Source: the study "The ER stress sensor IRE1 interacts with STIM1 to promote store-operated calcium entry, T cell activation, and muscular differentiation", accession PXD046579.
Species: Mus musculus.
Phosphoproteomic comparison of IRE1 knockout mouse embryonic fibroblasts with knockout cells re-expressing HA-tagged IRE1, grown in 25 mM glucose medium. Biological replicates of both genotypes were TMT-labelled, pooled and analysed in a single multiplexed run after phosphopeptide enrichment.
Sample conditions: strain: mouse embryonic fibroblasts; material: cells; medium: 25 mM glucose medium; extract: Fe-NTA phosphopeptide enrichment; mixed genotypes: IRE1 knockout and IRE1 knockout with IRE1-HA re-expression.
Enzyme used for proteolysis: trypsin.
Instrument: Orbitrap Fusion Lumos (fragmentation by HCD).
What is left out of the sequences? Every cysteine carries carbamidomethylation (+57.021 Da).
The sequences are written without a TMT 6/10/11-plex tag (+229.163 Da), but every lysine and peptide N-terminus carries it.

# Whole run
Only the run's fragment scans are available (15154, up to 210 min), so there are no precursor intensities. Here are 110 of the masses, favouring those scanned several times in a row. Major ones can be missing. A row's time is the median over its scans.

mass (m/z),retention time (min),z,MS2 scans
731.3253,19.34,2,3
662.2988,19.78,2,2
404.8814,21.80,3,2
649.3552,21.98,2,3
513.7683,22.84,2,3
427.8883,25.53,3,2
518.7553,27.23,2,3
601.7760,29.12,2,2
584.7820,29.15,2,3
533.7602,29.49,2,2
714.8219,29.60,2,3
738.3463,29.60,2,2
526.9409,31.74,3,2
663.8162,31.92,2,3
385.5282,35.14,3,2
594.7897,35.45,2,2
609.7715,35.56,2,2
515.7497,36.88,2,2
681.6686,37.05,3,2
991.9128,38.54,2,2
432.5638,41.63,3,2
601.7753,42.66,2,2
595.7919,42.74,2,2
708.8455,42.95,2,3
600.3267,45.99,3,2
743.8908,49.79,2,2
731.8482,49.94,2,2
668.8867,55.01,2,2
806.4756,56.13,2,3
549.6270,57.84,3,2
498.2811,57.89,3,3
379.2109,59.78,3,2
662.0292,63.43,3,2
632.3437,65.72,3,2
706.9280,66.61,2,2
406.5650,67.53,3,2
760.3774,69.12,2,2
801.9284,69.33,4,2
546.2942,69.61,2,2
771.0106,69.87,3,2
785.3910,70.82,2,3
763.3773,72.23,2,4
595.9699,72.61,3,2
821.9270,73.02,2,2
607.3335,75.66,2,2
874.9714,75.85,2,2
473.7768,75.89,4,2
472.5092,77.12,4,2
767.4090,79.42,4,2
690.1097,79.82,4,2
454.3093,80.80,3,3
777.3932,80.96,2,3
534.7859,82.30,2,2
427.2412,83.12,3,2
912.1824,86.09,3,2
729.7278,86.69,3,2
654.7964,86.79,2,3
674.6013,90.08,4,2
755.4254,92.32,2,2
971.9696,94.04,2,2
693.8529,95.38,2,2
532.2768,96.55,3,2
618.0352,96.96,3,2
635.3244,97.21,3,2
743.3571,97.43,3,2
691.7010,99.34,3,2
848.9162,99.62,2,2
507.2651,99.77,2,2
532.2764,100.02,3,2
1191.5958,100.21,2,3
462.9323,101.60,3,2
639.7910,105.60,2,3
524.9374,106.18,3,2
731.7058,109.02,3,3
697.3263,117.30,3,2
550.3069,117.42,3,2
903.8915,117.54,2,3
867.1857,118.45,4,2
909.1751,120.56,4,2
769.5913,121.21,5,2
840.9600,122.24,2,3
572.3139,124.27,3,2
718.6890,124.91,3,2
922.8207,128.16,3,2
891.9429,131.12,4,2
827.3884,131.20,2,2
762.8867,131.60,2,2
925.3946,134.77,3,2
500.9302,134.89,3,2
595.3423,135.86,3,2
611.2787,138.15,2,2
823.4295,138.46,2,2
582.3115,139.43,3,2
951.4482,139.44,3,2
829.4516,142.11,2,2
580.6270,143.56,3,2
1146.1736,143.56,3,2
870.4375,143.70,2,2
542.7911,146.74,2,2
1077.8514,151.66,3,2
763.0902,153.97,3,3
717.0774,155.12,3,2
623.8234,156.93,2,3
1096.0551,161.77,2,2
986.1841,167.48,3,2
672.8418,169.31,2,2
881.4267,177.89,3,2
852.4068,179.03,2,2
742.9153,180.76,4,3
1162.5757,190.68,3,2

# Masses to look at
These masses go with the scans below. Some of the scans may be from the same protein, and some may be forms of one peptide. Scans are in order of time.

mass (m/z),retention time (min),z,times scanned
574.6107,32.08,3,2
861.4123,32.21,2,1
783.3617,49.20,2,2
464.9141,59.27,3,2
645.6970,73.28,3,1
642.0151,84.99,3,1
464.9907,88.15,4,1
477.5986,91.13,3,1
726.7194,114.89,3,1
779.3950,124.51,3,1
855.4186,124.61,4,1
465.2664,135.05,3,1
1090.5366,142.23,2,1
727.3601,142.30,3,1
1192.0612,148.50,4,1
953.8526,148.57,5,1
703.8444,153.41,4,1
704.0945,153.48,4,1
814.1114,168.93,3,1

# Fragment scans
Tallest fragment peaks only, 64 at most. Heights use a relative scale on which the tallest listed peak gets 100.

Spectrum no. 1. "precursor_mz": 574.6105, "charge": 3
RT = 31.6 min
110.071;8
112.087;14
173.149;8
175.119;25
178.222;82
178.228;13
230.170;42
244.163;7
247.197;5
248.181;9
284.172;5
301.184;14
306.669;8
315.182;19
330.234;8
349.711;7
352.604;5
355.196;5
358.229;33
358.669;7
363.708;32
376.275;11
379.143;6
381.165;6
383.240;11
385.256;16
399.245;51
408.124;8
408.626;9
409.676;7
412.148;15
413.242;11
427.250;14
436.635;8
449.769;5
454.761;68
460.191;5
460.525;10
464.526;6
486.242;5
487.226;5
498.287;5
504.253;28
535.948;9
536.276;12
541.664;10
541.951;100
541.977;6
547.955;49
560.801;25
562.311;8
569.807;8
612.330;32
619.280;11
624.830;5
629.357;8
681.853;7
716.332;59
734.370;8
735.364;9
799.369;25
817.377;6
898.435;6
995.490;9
Candidate sequences:
  RENPVT[+79.9663]PDQNSR | 99%
Source protein: Proliferation marker protein Ki-67 (Mki67, E9PVX6)
Fragment annotation:
Imm-R-NH3: 112.087
y1: 175.119
cleaved tag: 230.170
b3-NH3²⁺: 306.669
b3²⁺: 315.182
b4-NH3²⁺: 355.196
y6²⁺: 358.669
b4²⁺: 363.708
b5²⁺: 413.242
b6-H3PO4²⁺: 454.761
y4-H2O: 486.242
y4-NH3: 487.226
b2-NH3: 498.287
y4: 504.253
precursor-H3PO4³⁺: 541.951
b8-H3PO4²⁺: 560.801
b3-NH3: 612.330
y5: 619.280
b9-H3PO4²⁺: 624.830
b3: 629.357
b10-H3PO4²⁺: 681.853
y6: 716.332
y7-H3PO4: 799.369
y8-H3PO4: 898.435
y9-H3PO4: 995.490

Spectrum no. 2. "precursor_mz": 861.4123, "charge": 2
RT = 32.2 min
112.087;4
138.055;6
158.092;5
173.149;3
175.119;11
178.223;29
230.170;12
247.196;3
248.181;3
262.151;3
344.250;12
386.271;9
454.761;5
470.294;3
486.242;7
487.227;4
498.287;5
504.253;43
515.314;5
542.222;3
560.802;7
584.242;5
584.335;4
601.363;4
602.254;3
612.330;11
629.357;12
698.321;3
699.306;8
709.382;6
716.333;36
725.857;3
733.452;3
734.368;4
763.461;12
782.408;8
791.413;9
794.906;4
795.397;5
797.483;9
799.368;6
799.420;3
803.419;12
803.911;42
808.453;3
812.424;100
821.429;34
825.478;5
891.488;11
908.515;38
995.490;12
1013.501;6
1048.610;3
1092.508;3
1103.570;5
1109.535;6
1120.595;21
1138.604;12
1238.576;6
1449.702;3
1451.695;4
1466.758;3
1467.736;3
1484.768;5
Same neutral mass as scan 1, in a different charge state. The peaks in common include that scan's b3, y1, y4 and y6.
Candidate sequences:
  RENPVT[+79.9663]PDQNSR | 99%
Source protein: Proliferation marker protein Ki-67 (Mki67, E9PVX6)
Fragment annotation:
Imm-R-NH3: 112.087
y1-NH3: 158.092
y1: 175.119
cleaved tag: 230.170
y2: 262.151
b1: 386.271
b6-H3PO4²⁺: 454.761
y4-H2O: 486.242
y4-NH3: 487.227
b2-NH3: 498.287
y4: 504.253
b2: 515.314
internal-PDQNS: 542.222
b8-H3PO4²⁺: 560.802
a3: 601.363
y5-NH3: 602.254
b3-NH3: 612.330
b3: 629.357
y6-H2O: 698.321
y6-NH3: 699.306
b4-NH3: 709.382
y6: 716.333
a5: 797.483
y7-H3PO4: 799.368
b5-NH3: 808.453
precursor-H3PO4²⁺: 812.424
b5: 825.478
b6-H3PO4: 908.515
y9-H3PO4: 995.490
y10-H3PO4: 1109.535
b8-H3PO4: 1120.595
y11-H3PO4: 1238.576

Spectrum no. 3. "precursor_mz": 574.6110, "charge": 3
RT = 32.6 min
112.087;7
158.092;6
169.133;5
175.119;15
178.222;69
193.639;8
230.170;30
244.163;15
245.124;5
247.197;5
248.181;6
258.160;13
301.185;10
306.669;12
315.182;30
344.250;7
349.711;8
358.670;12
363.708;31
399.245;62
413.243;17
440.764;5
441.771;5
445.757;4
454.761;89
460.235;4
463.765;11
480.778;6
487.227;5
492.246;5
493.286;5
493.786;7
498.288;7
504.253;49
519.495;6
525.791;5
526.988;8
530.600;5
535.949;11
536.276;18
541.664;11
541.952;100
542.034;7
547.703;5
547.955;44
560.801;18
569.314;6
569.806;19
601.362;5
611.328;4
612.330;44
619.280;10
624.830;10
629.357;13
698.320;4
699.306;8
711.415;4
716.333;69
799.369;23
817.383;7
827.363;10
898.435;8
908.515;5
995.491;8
The same neutral mass as scan 2, at another charge and at about the same time. The peaks in common include scan 2's b3, y1, y4 and y6.
Candidate sequences:
  RENPVT[+79.9663]PDQNSR | 99%
Source protein: Proliferation marker protein Ki-67 (Mki67, E9PVX6)
Fragment annotation:
Imm-R-NH3: 112.087
y1-NH3: 158.092
y1: 175.119
b1²⁺: 193.639
cleaved tag: 230.170
y2-NH3: 245.124
b2²⁺: 258.160
b3-NH3²⁺: 306.669
b3²⁺: 315.182
y6²⁺: 358.670
b4²⁺: 363.708
b5²⁺: 413.243
b6-H3PO4²⁺: 454.761
y4-NH3: 487.227
b2-NH3: 498.288
y4: 504.253
precursor-H3PO4³⁺: 541.952
b8-H3PO4²⁺: 560.801
a3: 601.362
b3-NH3: 612.330
y5: 619.280
b9-H3PO4²⁺: 624.830
b3: 629.357
y6-H2O: 698.320
y6-NH3: 699.306
y6: 716.333
y7-H3PO4: 799.369
y8-H3PO4: 898.435
b6-H3PO4: 908.515
y9-H3PO4: 995.491

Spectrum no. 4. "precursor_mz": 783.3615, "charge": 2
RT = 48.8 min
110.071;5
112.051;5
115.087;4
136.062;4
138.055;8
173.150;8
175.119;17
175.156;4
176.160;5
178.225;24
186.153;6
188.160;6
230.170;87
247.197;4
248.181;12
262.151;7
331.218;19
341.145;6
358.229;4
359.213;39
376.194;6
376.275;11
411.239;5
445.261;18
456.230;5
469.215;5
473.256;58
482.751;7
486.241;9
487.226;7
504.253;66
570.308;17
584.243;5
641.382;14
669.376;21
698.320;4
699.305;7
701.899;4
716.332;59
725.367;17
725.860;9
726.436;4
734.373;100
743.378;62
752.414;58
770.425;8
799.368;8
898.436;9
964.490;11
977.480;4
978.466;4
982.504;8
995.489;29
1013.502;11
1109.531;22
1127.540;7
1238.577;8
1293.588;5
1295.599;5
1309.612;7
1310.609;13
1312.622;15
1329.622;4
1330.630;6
Compared with scan 1, the neutral mass is about 156.10 Da lighter. Recurring here: scan 1's y1, y4 and y6. Shifted by that mass: that scan's b3 to 473.256 (b2 here).
Candidate sequences:
  ENPVT[+79.9663]PDQNSR | 99%
Source protein: Proliferation marker protein Ki-67 (Mki67, E9PVX6)
Fragment annotation:
y1: 175.119
cleaved tag: 230.170
y2: 262.151
a1: 331.218
internal-PDQ: 341.145
b1: 359.213
y3: 376.194
a2: 445.261
b2-NH3: 456.230
b2: 473.256
y4-H2O: 486.241
y4-NH3: 487.226
y4: 504.253
b3: 570.308
a4: 641.382
b4: 669.376
y6-H2O: 698.320
y6-NH3: 699.305
y6: 716.332
precursor-H3PO4²⁺: 734.373
b5-H3PO4: 752.414
y7-H3PO4: 799.368
y8-H3PO4: 898.436
b7-H3PO4: 964.490
y9-H3PO4: 995.489
y10-H3PO4: 1109.531

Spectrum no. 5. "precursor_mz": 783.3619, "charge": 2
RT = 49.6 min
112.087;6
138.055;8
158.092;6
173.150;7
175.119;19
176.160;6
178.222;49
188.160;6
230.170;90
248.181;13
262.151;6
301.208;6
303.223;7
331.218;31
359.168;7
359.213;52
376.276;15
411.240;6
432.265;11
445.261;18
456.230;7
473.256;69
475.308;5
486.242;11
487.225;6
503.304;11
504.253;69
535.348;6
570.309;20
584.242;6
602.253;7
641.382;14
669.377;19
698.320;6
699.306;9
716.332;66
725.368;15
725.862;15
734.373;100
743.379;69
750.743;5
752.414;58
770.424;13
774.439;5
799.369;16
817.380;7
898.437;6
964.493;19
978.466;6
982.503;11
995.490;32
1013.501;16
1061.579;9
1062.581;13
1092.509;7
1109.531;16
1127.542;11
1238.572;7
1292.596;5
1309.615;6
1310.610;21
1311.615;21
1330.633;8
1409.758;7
Same precursor as scan 4. Shared peaks include scan 4's b1, b2, b3, b4, y1, y2, y4 and y6.
Candidate sequences:
  ENPVT[+79.9663]PDQNSR | 99%
Source protein: Proliferation marker protein Ki-67 (Mki67, E9PVX6)
Fragment annotation:
Imm-R-NH3: 112.087
y1-NH3: 158.092
y1: 175.119
cleaved tag: 230.170
y2: 262.151
a1: 331.218
y3-NH3: 359.168
b1: 359.213
a2: 445.261
b2-NH3: 456.230
b2: 473.256
y4-H2O: 486.242
y4-NH3: 487.225
y4: 504.253
b3: 570.309
y5-NH3: 602.253
a4: 641.382
b4: 669.377
y6-H2O: 698.320
y6-NH3: 699.306
y6: 716.332
precursor-H3PO4²⁺: 734.373
b5-H3PO4: 752.414
y7-H3PO4: 799.369
y8-H3PO4: 898.437
b7-H3PO4: 964.493
y9-H3PO4: 995.490
y10-H3PO4: 1109.531

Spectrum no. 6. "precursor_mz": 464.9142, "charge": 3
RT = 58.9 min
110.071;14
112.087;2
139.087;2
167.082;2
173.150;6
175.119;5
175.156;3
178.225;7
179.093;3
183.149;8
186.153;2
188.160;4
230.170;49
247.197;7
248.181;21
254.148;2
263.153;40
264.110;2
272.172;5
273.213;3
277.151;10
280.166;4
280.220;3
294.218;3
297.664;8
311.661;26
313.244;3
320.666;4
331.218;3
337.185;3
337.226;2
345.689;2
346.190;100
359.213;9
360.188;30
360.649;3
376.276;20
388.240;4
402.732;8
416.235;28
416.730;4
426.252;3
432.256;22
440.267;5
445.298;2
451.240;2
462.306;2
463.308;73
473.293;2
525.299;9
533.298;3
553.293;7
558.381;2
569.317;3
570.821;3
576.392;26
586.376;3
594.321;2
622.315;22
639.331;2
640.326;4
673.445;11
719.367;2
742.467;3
Candidate sequences:
  EGHS[+79.9663]PLSK | 99%
Source protein: Proliferation marker protein Ki-67 (Mki67, E9PVX6)
Fragment annotation:
Imm-H: 110.071
cleaved tag: 230.170
b3²⁺: 277.151
b4-H3PO4²⁺: 311.661
a1: 331.218
y4²⁺: 337.226
b1: 359.213
b5-H3PO4²⁺: 360.188
b4²⁺: 360.649
y1: 376.276
a2: 388.240
b2: 416.235
b6-H3PO4²⁺: 416.730
precursor-H3PO4³⁺: 432.256
y6-H3PO4²⁺: 440.267
y2-H2O: 445.298
y2: 463.308
a3: 525.299
b3: 553.293
y3-H2O: 558.381
y3: 576.392
b4-H3PO4: 622.315
y4: 673.445
b5-H3PO4: 719.367
y5-H3PO4: 742.467

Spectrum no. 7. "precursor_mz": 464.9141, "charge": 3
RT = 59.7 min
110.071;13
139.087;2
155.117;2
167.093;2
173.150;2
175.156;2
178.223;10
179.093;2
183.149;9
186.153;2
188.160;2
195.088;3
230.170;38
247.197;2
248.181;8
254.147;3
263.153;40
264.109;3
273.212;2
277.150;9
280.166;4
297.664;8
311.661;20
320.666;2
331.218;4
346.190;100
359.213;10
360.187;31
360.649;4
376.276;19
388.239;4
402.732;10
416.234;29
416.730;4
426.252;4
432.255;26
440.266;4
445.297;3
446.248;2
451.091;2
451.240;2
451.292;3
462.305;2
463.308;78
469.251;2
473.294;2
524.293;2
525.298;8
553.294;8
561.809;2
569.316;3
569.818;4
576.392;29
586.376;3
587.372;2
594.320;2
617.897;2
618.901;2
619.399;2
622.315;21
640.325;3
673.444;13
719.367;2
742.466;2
The same precursor as scan 6. Shared peaks include scan 6's b2, b3, b3²⁺, b4²⁺, y1, y2, y3 and y4.
Candidate sequences:
  EGHS[+79.9663]PLSK | 99%
Source protein: Proliferation marker protein Ki-67 (Mki67, E9PVX6)
Fragment annotation:
Imm-H: 110.071
internal-GH-CO: 167.093
internal-GH: 195.088
cleaved tag: 230.170
b3²⁺: 277.150
b4-H3PO4²⁺: 311.661
a1: 331.218
b1: 359.213
b5-H3PO4²⁺: 360.187
b4²⁺: 360.649
y1: 376.276
a2: 388.239
b2: 416.234
b6-H3PO4²⁺: 416.730
precursor-H3PO4³⁺: 432.255
y6-H3PO4²⁺: 440.266
y2-H2O: 445.297
y2: 463.308
a3: 525.298
b3: 553.294
y3: 576.392
b4-H3PO4: 622.315
y4: 673.444
b5-H3PO4: 719.367
y5-H3PO4: 742.466

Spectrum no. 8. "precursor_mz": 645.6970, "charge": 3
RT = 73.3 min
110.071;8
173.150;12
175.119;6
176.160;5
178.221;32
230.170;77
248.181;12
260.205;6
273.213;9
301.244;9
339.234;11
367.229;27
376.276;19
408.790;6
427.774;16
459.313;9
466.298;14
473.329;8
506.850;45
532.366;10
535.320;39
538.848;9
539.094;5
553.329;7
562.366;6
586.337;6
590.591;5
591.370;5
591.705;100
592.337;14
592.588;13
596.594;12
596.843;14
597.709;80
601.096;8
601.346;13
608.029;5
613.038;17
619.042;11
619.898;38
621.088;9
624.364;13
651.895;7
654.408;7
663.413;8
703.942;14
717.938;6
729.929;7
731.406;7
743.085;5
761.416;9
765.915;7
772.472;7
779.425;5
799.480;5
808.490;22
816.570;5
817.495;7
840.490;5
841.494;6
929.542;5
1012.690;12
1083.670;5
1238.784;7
Candidate sequences:
  HVS[+79.9663]PEPVKM[+15.9949]K | 65%
Source protein: Proliferation marker protein Ki-67 (Mki67, E9PVX6), if the peptide is right
Fragment annotation:
Imm-H: 110.071
cleaved tag: 230.170
a1: 339.234
b1: 367.229
y1: 376.276
y2-CH4SO: 459.313
b2: 466.298
y5-CH4SO²⁺: 506.850
b3-H3PO4: 535.320
y5²⁺: 538.848
precursor-H3PO4³⁺: 613.038
y7-CH4SO²⁺: 619.898
precursor-CH4SO³⁺: 624.364
y7²⁺: 651.895
b5-H3PO4: 761.416
y3-CH4SO: 816.570
y5-CH4SO: 1012.690
y7-CH4SO: 1238.784

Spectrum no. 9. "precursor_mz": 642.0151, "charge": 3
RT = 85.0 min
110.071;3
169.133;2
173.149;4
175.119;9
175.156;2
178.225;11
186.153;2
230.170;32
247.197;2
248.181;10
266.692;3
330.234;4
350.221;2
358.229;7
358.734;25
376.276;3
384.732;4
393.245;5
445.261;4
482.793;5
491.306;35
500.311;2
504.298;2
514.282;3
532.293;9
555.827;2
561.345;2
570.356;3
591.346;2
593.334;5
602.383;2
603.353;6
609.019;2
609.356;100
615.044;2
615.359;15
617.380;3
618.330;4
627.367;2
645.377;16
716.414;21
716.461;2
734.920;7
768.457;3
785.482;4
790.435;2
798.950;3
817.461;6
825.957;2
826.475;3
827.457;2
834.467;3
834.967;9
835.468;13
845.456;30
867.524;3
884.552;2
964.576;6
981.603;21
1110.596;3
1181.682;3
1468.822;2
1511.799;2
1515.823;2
Candidate sequences:
  QSSLAEPVS[+79.9663]PSKR | 99%
Source protein: A-kinase anchor protein 10, mitochondrial (Akap10, O88845)
Fragment annotation:
y1: 175.119
cleaved tag: 230.170
y2²⁺: 266.692
a1: 330.234
y4-NH3²⁺: 350.221
b1: 358.229
y4²⁺: 358.734
y5-H3PO4²⁺: 393.245
b2: 445.261
y7-H3PO4²⁺: 491.306
a3: 504.298
b3-H2O: 514.282
b3: 532.293
y8-H3PO4²⁺: 555.827
y9-H3PO4²⁺: 591.346
y3-NH3: 602.383
precursor-H3PO4³⁺: 609.356
a4: 617.380
b4-H2O: 627.367
b4: 645.377
b5: 716.414
y4: 716.461
y12-H3PO4²⁺: 734.920
y5-H3PO4: 785.482
a6: 817.461
b12-H3PO4²⁺: 826.475
b6: 845.456
y6-H3PO4: 884.552
y7-H3PO4: 981.603
b9-H3PO4: 1110.596
y9-H3PO4: 1181.682
y12-H3PO4: 1468.822

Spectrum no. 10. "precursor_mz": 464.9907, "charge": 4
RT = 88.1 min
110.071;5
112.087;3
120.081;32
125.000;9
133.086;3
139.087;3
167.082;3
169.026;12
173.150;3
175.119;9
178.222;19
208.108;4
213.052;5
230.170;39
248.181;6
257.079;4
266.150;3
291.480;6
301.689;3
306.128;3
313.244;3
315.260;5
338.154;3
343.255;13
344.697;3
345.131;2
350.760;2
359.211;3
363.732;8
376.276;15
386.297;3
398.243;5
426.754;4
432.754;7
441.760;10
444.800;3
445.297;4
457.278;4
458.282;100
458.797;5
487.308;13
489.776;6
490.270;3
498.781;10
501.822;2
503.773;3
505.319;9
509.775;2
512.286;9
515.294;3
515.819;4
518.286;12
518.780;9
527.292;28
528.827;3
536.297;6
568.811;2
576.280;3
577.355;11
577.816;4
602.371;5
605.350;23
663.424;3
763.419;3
Candidate sequences:
  LDFTGNSS[+79.9663]GHKR | 90%
  LDFTGNS[+79.9663]SGHKR | 10%
The peaks do not settle the modification site.
Source protein: Proliferation marker protein Ki-67 (Mki67, E9PVX6)
Fragment annotation, taking the likeliest candidate:
Imm-H: 110.071
Imm-R-NH3: 112.087
Imm-F: 120.081
y1: 175.119
cleaved tag: 230.170
a1: 315.260
b1: 343.255
y4²⁺: 363.732
y5-H3PO4²⁺: 398.243
y6-H3PO4²⁺: 441.760
b2: 458.282
y7-H3PO4²⁺: 498.781
y8-H3PO4²⁺: 527.292
y8²⁺: 576.280
a3: 577.355
y9-H3PO4²⁺: 577.816
b3: 605.350
b5: 763.419

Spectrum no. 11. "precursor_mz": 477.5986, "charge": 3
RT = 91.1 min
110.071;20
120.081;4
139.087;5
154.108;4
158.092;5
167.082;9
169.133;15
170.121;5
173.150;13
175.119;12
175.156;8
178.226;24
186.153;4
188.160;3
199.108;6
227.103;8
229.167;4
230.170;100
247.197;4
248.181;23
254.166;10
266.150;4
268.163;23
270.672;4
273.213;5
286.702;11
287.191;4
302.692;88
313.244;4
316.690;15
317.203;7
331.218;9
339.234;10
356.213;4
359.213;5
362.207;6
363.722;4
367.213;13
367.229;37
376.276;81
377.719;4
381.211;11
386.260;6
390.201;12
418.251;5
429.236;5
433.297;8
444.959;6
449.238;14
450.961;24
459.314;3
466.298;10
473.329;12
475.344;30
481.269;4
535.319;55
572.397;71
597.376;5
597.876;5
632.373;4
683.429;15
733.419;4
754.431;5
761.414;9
Candidate sequences:
  HVS[+79.9663]PEPVK | 99%
Source protein: Proliferation marker protein Ki-67 (Mki67, E9PVX6)
Fragment annotation:
Imm-H: 110.071
internal-PE-CO: 199.108
internal-PE: 227.103
cleaved tag: 230.170
b3-H3PO4²⁺: 268.163
y3²⁺: 286.702
b4-H3PO4²⁺: 316.690
a1: 339.234
b1: 367.229
y1: 376.276
b5-H3PO4²⁺: 381.211
b2: 466.298
y2: 475.344
b3-H3PO4: 535.319
y3: 572.397
b4-H3PO4: 632.373
y4-H2O: 683.429
b5-H3PO4: 761.414

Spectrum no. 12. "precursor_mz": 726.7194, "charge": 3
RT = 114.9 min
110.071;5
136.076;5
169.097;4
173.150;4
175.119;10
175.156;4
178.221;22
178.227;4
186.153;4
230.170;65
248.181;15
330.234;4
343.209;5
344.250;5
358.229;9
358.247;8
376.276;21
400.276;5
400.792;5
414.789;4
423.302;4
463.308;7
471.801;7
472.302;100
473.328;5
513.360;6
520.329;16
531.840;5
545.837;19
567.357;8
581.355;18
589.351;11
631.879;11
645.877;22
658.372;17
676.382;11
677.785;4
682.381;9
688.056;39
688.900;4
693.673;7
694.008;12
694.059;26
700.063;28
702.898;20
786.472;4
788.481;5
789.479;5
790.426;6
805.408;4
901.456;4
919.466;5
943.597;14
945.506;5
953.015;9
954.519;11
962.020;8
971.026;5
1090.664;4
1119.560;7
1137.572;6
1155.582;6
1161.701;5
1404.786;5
Candidate sequences:
  QKLDFAENSS[+79.9663]GSK | 90%
  QKLDFAENS[+79.9663]SGSK | 10%
The peaks do not settle the modification site.
Source protein: Proliferation marker protein Ki-67 (Mki67, E9PVX6)
Fragment annotation, taking the likeliest candidate:
cleaved tag: 230.170
a1: 330.234
b1: 358.229
b2²⁺: 358.247
y1: 376.276
b3²⁺: 414.789
y2: 463.308
b4²⁺: 472.302
y3: 520.329
b5²⁺: 545.837
b6²⁺: 581.355
y4-H3PO4: 589.351
b7²⁺: 645.877
y5-H3PO4: 676.382
precursor-H3PO4³⁺: 694.059
b8²⁺: 702.898
y6-H3PO4: 790.426
y7-H3PO4: 919.466
b4: 943.597
b5: 1090.664
y9-H3PO4: 1137.572
b6: 1161.701
b8: 1404.786

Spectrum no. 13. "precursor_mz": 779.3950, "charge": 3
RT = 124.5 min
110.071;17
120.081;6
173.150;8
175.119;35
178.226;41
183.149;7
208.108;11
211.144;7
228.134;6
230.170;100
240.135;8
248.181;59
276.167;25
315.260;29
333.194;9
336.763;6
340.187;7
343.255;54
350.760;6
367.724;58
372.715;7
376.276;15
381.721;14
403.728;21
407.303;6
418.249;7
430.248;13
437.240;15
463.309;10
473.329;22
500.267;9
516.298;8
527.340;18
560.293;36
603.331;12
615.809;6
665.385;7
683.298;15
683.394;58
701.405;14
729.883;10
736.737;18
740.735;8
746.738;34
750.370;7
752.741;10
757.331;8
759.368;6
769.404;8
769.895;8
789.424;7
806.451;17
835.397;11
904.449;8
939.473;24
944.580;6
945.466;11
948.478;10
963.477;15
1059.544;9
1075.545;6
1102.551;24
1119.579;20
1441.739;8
Candidate sequences:
  LPSSS[+79.9663]PPLEPTDTSVTSRR | 60%
  LPSS[+79.9663]SPPLEPTDTSVTSRR | 30%
The peaks do not settle the modification site.
Source protein: Proliferation marker protein Ki-67 (Mki67, E9PVX6)
Fragment annotation, taking the likeliest candidate:
y1: 175.119
cleaved tag: 230.170
a1: 315.260
internal-PLE: 340.187
b1: 343.255
y7²⁺: 403.728
y3: 418.249
internal-PPLE: 437.240
b3: 527.340
y10²⁺: 560.293
y11-H2O²⁺: 615.809
b5-H3PO4: 683.394
y13²⁺: 729.883
precursor-H3PO4³⁺: 746.738
y14-H2O²⁺: 769.404
y14-NH3²⁺: 769.895
y7-NH3: 789.424
y7: 806.451
y8-NH3: 904.449
y18-H3PO4²⁺: 948.478
y10-NH3: 1102.551
y10: 1119.579
y13-NH3: 1441.739

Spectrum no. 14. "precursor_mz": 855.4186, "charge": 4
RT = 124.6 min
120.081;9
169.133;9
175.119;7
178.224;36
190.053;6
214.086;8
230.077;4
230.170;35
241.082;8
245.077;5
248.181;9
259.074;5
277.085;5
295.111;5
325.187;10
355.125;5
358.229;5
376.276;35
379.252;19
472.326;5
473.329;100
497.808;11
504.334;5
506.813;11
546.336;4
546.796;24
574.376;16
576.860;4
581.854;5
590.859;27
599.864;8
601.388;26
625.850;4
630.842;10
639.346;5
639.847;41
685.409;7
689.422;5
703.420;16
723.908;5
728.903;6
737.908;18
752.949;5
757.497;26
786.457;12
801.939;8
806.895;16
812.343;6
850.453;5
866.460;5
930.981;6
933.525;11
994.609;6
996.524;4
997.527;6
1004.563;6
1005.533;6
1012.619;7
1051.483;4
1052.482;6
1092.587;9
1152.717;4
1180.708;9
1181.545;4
Candidate sequences:
  TKS[+79.9663]PGTPAPVQEENDCTAFM[+15.9949]ETPK | 90%
  T[+79.9663]KSPGTPAPVQEENDCTAFM[+15.9949]ETPK | 10%
The peaks do not settle the modification site.
Source protein: Proliferation marker protein Ki-67 (Mki67, E9PVX6)
Fragment annotation, taking the likeliest candidate:
Imm-F: 120.081
internal-ND: 230.077
cleaved tag: 230.170
internal-M[+15.9949]E-H2O: 259.074
internal-M[+15.9949]E: 277.085
internal-FM[+15.9949]: 295.111
internal-PVQ: 325.187
y1: 376.276
b3-H3PO4²⁺: 379.252
y2: 473.329
b6-H3PO4²⁺: 506.813
b6-H2O²⁺: 546.796
y3: 574.376
b8-H3PO4²⁺: 590.859
b8-H2O²⁺: 630.842
b8²⁺: 639.847
y4-H2O: 685.409
y4: 703.420
b10-H2O²⁺: 728.903
b10²⁺: 737.908
b11-H3PO4²⁺: 752.949
b3-H3PO4: 757.497
y5-CH4SO: 786.457
b11²⁺: 801.939
y5: 850.453
b12²⁺: 866.460
b13²⁺: 930.981
y6-CH4SO: 933.525
b15-H3PO4²⁺: 996.524
y6: 997.527
y7-CH4SO: 1004.563
b6-H3PO4: 1012.619
b6-H2O: 1092.587
b8-H3PO4: 1180.708

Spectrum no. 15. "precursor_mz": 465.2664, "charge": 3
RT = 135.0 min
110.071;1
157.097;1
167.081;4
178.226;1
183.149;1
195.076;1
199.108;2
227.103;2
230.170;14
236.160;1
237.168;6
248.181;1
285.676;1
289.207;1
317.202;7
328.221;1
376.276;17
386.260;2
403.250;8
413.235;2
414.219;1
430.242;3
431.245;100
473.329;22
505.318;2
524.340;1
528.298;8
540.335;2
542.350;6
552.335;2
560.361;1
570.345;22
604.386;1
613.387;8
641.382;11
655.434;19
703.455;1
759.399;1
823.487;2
Candidate sequences:
  SNPLLS[+79.9663]PK | 99%
Source protein: Proliferation marker protein Ki-67 (Mki67, E9PVX6)
Fragment annotation:
cleaved tag: 230.170
y2²⁺: 237.168
a1: 289.207
b1: 317.202
y4-H3PO4²⁺: 328.221
y1: 376.276
a2: 403.250
b2-H2O: 413.235
b2-NH3: 414.219
b2: 431.245
y2: 473.329
b3: 528.298
y3-H3PO4: 542.350
a4: 613.387
b4: 641.382
y4-H3PO4: 655.434
b6-H3PO4: 823.487

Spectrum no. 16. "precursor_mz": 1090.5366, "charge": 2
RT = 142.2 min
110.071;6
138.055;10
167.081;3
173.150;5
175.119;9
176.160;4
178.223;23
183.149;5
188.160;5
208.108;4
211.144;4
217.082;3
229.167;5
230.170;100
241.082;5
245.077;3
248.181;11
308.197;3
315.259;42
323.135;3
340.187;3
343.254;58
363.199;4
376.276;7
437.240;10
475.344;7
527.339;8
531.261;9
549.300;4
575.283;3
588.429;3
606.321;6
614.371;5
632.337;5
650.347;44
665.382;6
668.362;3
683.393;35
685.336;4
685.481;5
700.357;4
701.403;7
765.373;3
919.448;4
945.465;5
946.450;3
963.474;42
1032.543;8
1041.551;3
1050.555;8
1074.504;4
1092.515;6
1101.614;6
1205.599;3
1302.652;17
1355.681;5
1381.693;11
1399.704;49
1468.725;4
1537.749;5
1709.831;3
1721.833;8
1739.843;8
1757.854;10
Candidate sequences:
  LPSSS[+79.9663]PPLEPTDTSVTSR | 99%
Source protein: Proliferation marker protein Ki-67 (Mki67, E9PVX6)
Fragment annotation:
y1: 175.119
internal-PL-CO: 183.149
internal-PL: 211.144
internal-TD: 217.082
cleaved tag: 230.170
internal-PPL: 308.197
a1: 315.259
internal-PLE: 340.187
b1: 343.254
y3: 363.199
internal-PPLE: 437.240
b3: 527.339
y5: 549.300
b4: 614.371
y6-H2O: 632.337
y6: 650.347
b5-H3PO4: 683.393
y13²⁺: 700.357
y7: 765.373
y9-H2O: 945.465
y9-NH3: 946.450
y9: 963.474
precursor-H3PO4²⁺: 1041.551
y10-H2O: 1074.504
y10: 1092.515
y11: 1205.599
y12: 1302.652
y13-H2O: 1381.693
y13: 1399.704
y14-H3PO4: 1468.725
y17-H3PO4: 1739.843

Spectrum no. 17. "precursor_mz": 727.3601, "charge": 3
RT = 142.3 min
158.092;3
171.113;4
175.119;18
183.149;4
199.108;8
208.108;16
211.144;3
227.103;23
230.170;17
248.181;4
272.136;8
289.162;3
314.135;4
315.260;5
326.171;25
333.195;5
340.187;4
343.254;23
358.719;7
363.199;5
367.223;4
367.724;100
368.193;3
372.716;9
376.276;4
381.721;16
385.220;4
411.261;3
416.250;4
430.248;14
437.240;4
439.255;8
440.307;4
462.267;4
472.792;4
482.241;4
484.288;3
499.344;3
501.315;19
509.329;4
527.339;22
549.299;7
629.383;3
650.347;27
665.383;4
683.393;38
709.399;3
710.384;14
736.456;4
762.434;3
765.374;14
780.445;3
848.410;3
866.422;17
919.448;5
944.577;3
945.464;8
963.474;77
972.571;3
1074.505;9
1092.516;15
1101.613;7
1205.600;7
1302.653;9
The same neutral mass as scan 16, in a different charge state and at about the same time. The peaks in common include scan 16's y3, y5, y6, y7, y9, y10, y11 and y12.
Candidate sequences:
  LPSSS[+79.9663]PPLEPTDTSVTSR | 70%
  LPSS[+79.9663]SPPLEPTDTSVTSR | 25%
The peaks do not settle the modification site.
Source protein: Proliferation marker protein Ki-67 (Mki67, E9PVX6)
Fragment annotation, taking the likeliest candidate:
y1-NH3: 158.092
internal-PT-CO: 171.113
y1: 175.119
internal-PL-CO: 183.149
internal-PT: 199.108
internal-PL: 211.144
internal-EP: 227.103
cleaved tag: 230.170
internal-PTD: 314.135
a1: 315.260
internal-PLE: 340.187
b1: 343.254
y3: 363.199
internal-PPLE: 437.240
b2: 440.307
y4: 462.267
y9²⁺: 482.241
a3: 499.344
b3-H2O: 509.329
b3: 527.339
y5: 549.299
y6: 650.347
b5-H3PO4: 683.393
y7: 765.374
b6-H3PO4: 780.445
y8-H2O: 848.410
y8: 866.422
y9-H2O: 945.464
y9: 963.474
y10-H2O: 1074.505
y10: 1092.516
y11: 1205.600
y12: 1302.653

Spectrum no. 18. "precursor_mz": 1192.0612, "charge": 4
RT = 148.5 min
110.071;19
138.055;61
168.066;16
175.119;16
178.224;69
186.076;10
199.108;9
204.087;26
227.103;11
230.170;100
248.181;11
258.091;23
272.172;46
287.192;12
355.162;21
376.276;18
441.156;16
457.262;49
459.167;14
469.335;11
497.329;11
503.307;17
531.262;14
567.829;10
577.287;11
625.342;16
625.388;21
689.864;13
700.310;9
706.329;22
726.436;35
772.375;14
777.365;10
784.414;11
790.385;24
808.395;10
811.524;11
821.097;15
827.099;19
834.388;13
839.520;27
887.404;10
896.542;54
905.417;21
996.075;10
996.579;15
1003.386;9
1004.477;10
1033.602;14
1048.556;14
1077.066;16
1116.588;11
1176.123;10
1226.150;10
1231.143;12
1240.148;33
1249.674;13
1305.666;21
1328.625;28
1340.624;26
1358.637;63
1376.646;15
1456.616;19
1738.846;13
Candidate sequences:
  GPIQTLGHTDESASDKGPTQMPCNSLQPEQVDSFQSS[+79.9663]PR | 80%
  GPIQTLGHTDESASDKGPTQMPCNSLQPEQVDSFQS[+79.9663]SPR | 15%
  GPIQTLGHTDESASDKGPTQMPCNSLQPEQVDS[+79.9663]FQSSPR | 5%
The peaks do not settle the modification site.
Source protein: Proliferation marker protein Ki-67 (Mki67, E9PVX6)
Fragment annotation, taking the likeliest candidate:
Imm-H: 110.071
y1: 175.119
internal-PT: 199.108
internal-PE: 227.103
cleaved tag: 230.170
internal-PC: 258.091
y2: 272.172
b1: 287.192
internal-QPE: 355.162
internal-PCNS: 459.167
a3: 469.335
b3: 497.329
b9²⁺: 567.829
b10²⁺: 625.342
b4: 625.388
b11²⁺: 689.864
internal-PCNSLQ: 700.310
b5: 726.436
b19³⁺: 784.414
y7-H3PO4: 790.385
a6: 811.524
b20³⁺: 827.099
b6: 839.520
b7: 896.542
y8-H3PO4: 905.417
y8: 1003.386
y9-H3PO4: 1004.477
b8: 1033.602
b16²⁺: 1048.556
b17²⁺: 1077.066
b18-H2O²⁺: 1116.588
b19²⁺: 1176.123
b20-H2O²⁺: 1231.143
b20²⁺: 1240.148
b10: 1249.674
b21²⁺: 1305.666
y12-H3PO4: 1358.637
y12: 1456.616
b15: 1738.846

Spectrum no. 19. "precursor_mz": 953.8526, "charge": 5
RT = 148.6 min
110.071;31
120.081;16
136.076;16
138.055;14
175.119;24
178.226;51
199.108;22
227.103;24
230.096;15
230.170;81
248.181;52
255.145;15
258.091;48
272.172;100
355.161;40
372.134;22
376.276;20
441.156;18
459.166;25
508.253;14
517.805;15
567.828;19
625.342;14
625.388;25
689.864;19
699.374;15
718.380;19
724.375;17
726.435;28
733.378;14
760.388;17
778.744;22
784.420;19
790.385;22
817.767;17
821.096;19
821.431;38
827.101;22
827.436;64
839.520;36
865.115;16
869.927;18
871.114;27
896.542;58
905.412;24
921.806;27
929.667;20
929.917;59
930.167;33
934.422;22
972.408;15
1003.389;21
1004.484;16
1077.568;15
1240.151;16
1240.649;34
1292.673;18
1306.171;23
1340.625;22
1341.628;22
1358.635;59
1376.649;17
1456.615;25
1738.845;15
Candidate sequences:
  GPIQTLGHTDESASDKGPTQMPCNSLQPEQVDSFQSS[+79.9663]PR | 85%
  GPIQTLGHTDESASDKGPTQMPCNSLQPEQVDSFQS[+79.9663]SPR | 10%
The peaks do not settle the modification site.
Source protein: Proliferation marker protein Ki-67 (Mki67, E9PVX6)
Fragment annotation, taking the likeliest candidate:
Imm-H: 110.071
Imm-F: 120.081
y1: 175.119
internal-PT: 199.108
internal-PE: 227.103
internal-PC-CO: 230.096
cleaved tag: 230.170
y2-NH3: 255.145
internal-PC: 258.091
y2: 272.172
internal-QPE: 355.161
internal-PCN: 372.134
internal-PCNS: 459.166
b9²⁺: 567.828
b10²⁺: 625.342
b4: 625.388
b11²⁺: 689.864
b16³⁺: 699.374
b17³⁺: 718.380
b12-H2O²⁺: 724.375
b5: 726.435
b12²⁺: 733.378
b13-NH3²⁺: 760.388
b19³⁺: 784.420
y7-H3PO4: 790.385
b20³⁺: 827.101
b20³⁺ M+1: 827.436
b6: 839.520
b15²⁺: 869.927
b7: 896.542
y8-H3PO4: 905.412
y8: 1003.389
y9-H3PO4: 1004.484
b20²⁺: 1240.151
b20²⁺ M+1: 1240.649
y12-H3PO4: 1358.635
y12: 1456.615
b15: 1738.845

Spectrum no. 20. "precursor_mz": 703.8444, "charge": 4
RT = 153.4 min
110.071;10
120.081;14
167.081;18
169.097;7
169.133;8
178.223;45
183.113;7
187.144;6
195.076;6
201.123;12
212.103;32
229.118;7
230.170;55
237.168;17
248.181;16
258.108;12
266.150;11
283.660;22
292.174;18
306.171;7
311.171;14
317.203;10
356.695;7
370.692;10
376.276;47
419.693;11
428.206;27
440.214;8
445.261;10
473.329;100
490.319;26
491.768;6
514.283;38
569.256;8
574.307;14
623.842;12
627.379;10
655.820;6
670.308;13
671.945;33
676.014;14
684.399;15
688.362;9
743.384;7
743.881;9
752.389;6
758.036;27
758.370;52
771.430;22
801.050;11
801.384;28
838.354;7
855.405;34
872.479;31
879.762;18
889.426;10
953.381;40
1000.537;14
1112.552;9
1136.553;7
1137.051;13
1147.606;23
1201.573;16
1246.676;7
Candidate sequences:
  SQS[+79.9663]PEDLSGVQEVFQTSGHNK | 99%
Source protein: Proliferation marker protein Ki-67 (Mki67, E9PVX6)
Fragment annotation:
Imm-H: 110.071
Imm-F: 120.081
cleaved tag: 230.170
b1: 317.203
y1: 376.276
b2: 445.261
y2: 490.319
y7-H2O²⁺: 491.768
b3-H3PO4: 514.283
y8²⁺: 574.307
y9²⁺: 623.842
y3: 627.379
y4: 684.399
y10²⁺: 688.362
y11-H2O²⁺: 743.384
y11-NH3²⁺: 743.881
y11²⁺: 752.389
y5: 771.430
b5: 838.354
b6-H3PO4: 855.405
y6: 872.479
b6: 953.381
y7: 1000.537
b9-H3PO4: 1112.552
y8: 1147.606
y9: 1246.676

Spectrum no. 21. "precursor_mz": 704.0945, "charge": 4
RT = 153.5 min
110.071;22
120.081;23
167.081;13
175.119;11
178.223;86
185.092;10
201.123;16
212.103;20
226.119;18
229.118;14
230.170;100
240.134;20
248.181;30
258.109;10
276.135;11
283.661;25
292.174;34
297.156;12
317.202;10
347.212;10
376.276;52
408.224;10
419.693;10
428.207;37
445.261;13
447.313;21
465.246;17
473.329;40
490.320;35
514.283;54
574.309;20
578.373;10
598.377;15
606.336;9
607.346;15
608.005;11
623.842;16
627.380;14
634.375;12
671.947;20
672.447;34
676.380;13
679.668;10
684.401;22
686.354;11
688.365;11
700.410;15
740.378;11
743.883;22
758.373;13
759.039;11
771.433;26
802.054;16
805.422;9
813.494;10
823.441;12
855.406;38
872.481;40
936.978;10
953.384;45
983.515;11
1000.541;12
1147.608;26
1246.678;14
Candidate sequences:
  SQS[+79.9663]PEDLSGVQEVFQTSGHNK at M+1 | 99%
Source protein: Proliferation marker protein Ki-67 (Mki67, E9PVX6)
Fragment annotation:
Imm-H: 110.071
Imm-F: 120.081
cleaved tag: 230.170
b1: 317.202
y1: 376.276
b2: 445.261
y2: 490.320
b3-H3PO4: 514.283
y8²⁺: 574.309
y9²⁺: 623.842
y3: 627.380
y4: 684.401
y10²⁺: 688.365
b5-H3PO4: 740.378
y11-NH3²⁺: 743.883
y5: 771.433
b6-H3PO4: 855.406
y6: 872.481
b6: 953.384
y7-NH3: 983.515
y7: 1000.541
y8: 1147.608
y9: 1246.678

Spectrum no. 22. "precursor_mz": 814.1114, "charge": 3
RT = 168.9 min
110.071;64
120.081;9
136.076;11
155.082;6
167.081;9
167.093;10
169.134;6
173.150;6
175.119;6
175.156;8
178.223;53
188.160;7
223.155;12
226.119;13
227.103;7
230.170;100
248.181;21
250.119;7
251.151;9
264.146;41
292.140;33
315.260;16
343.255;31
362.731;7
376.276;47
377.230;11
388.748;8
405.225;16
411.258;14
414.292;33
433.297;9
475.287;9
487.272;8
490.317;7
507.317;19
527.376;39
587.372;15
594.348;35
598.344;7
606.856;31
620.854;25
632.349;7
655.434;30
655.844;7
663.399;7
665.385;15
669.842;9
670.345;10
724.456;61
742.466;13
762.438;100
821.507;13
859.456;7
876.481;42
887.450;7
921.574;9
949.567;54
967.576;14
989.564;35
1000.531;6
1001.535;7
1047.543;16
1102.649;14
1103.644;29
Candidate sequences:
  IALQS[+79.9663]PQPGHIINPASMK | 99%
Source protein: Proliferation marker protein Ki-67 (Mki67, E9PVX6)
Fragment annotation:
Imm-H: 110.071
internal-PG: 155.082
internal-HI-CO: 223.155
internal-PQ: 226.119
cleaved tag: 230.170
internal-HI: 251.151
internal-PGH: 292.140
a1: 315.260
b1: 343.255
y1: 376.276
internal-PGHI: 405.225
b2: 414.292
y2: 507.317
b3: 527.376
y3: 594.348
b10-H3PO4²⁺: 620.854
internal-PGHIIN: 632.349
b4: 655.434
y4: 665.385
b10²⁺: 669.842
b10²⁺ M+1: 670.345
b5-H3PO4: 724.456
y5: 762.438
b6-H3PO4: 821.507
y6-NH3: 859.456
y6: 876.481
b7-H3PO4: 949.567
y7: 989.564
b7: 1047.543
y8: 1102.649
b9-H3PO4: 1103.644

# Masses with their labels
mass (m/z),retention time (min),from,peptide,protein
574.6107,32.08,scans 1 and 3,RENPVT[+79.9663]PDQNSR,Mki67
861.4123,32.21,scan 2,RENPVT[+79.9663]PDQNSR,Mki67
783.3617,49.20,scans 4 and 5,ENPVT[+79.9663]PDQNSR,Mki67
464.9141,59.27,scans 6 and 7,EGHS[+79.9663]PLSK,Mki67
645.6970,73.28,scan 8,HVS[+79.9663]PEPVKM[+15.9949]K (uncertain),"Mki67, if the peptide is right"
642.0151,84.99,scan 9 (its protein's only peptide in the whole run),QSSLAEPVS[+79.9663]PSKR,Akap10 (rests on one peptide)
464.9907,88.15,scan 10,LDFTGNSS[+79.9663]GHKR (site uncertain),Mki67
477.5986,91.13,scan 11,HVS[+79.9663]PEPVK,Mki67
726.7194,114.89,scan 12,QKLDFAENSS[+79.9663]GSK (site uncertain),Mki67
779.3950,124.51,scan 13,LPSSS[+79.9663]PPLEPTDTSVTSRR (site uncertain),Mki67
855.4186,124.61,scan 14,TKS[+79.9663]PGTPAPVQEENDCTAFM[+15.9949]ETPK (site uncertain),Mki67
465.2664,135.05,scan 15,SNPLLS[+79.9663]PK,Mki67
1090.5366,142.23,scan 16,LPSSS[+79.9663]PPLEPTDTSVTSR,Mki67
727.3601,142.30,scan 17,LPSSS[+79.9663]PPLEPTDTSVTSR (site uncertain),Mki67
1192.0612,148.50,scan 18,GPIQTLGHTDESASDKGPTQMPCNSLQPEQVDSFQSS[+79.9663]PR (site uncertain),Mki67
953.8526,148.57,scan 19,GPIQTLGHTDESASDKGPTQMPCNSLQPEQVDSFQSS[+79.9663]PR (site uncertain),Mki67
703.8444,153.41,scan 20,SQS[+79.9663]PEDLSGVQEVFQTSGHNK,Mki67
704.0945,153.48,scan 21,SQS[+79.9663]PEDLSGVQEVFQTSGHNK at M+1,Mki67
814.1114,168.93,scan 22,IALQS[+79.9663]PQPGHIINPASMK,Mki67

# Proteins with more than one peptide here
- Scans 1, 2, 3, 4, 5, 6, 7, 10, 11, 12, 13, 14, 15, 16, 17, 18, 19, 20, 21 and 22: 13 peptides of Proliferation marker protein Ki-67 (Mki67, E9PVX6). These scans cover residues 1821-1838, 2010-2021, 2101-2124, 2246-2258, 2330-2337, 2390-2410, 2421-2439, 2744-2782, 2929-2936, 2978-2985 and 3016-3027 of its 3177 residues. Scan 8 may belong here too.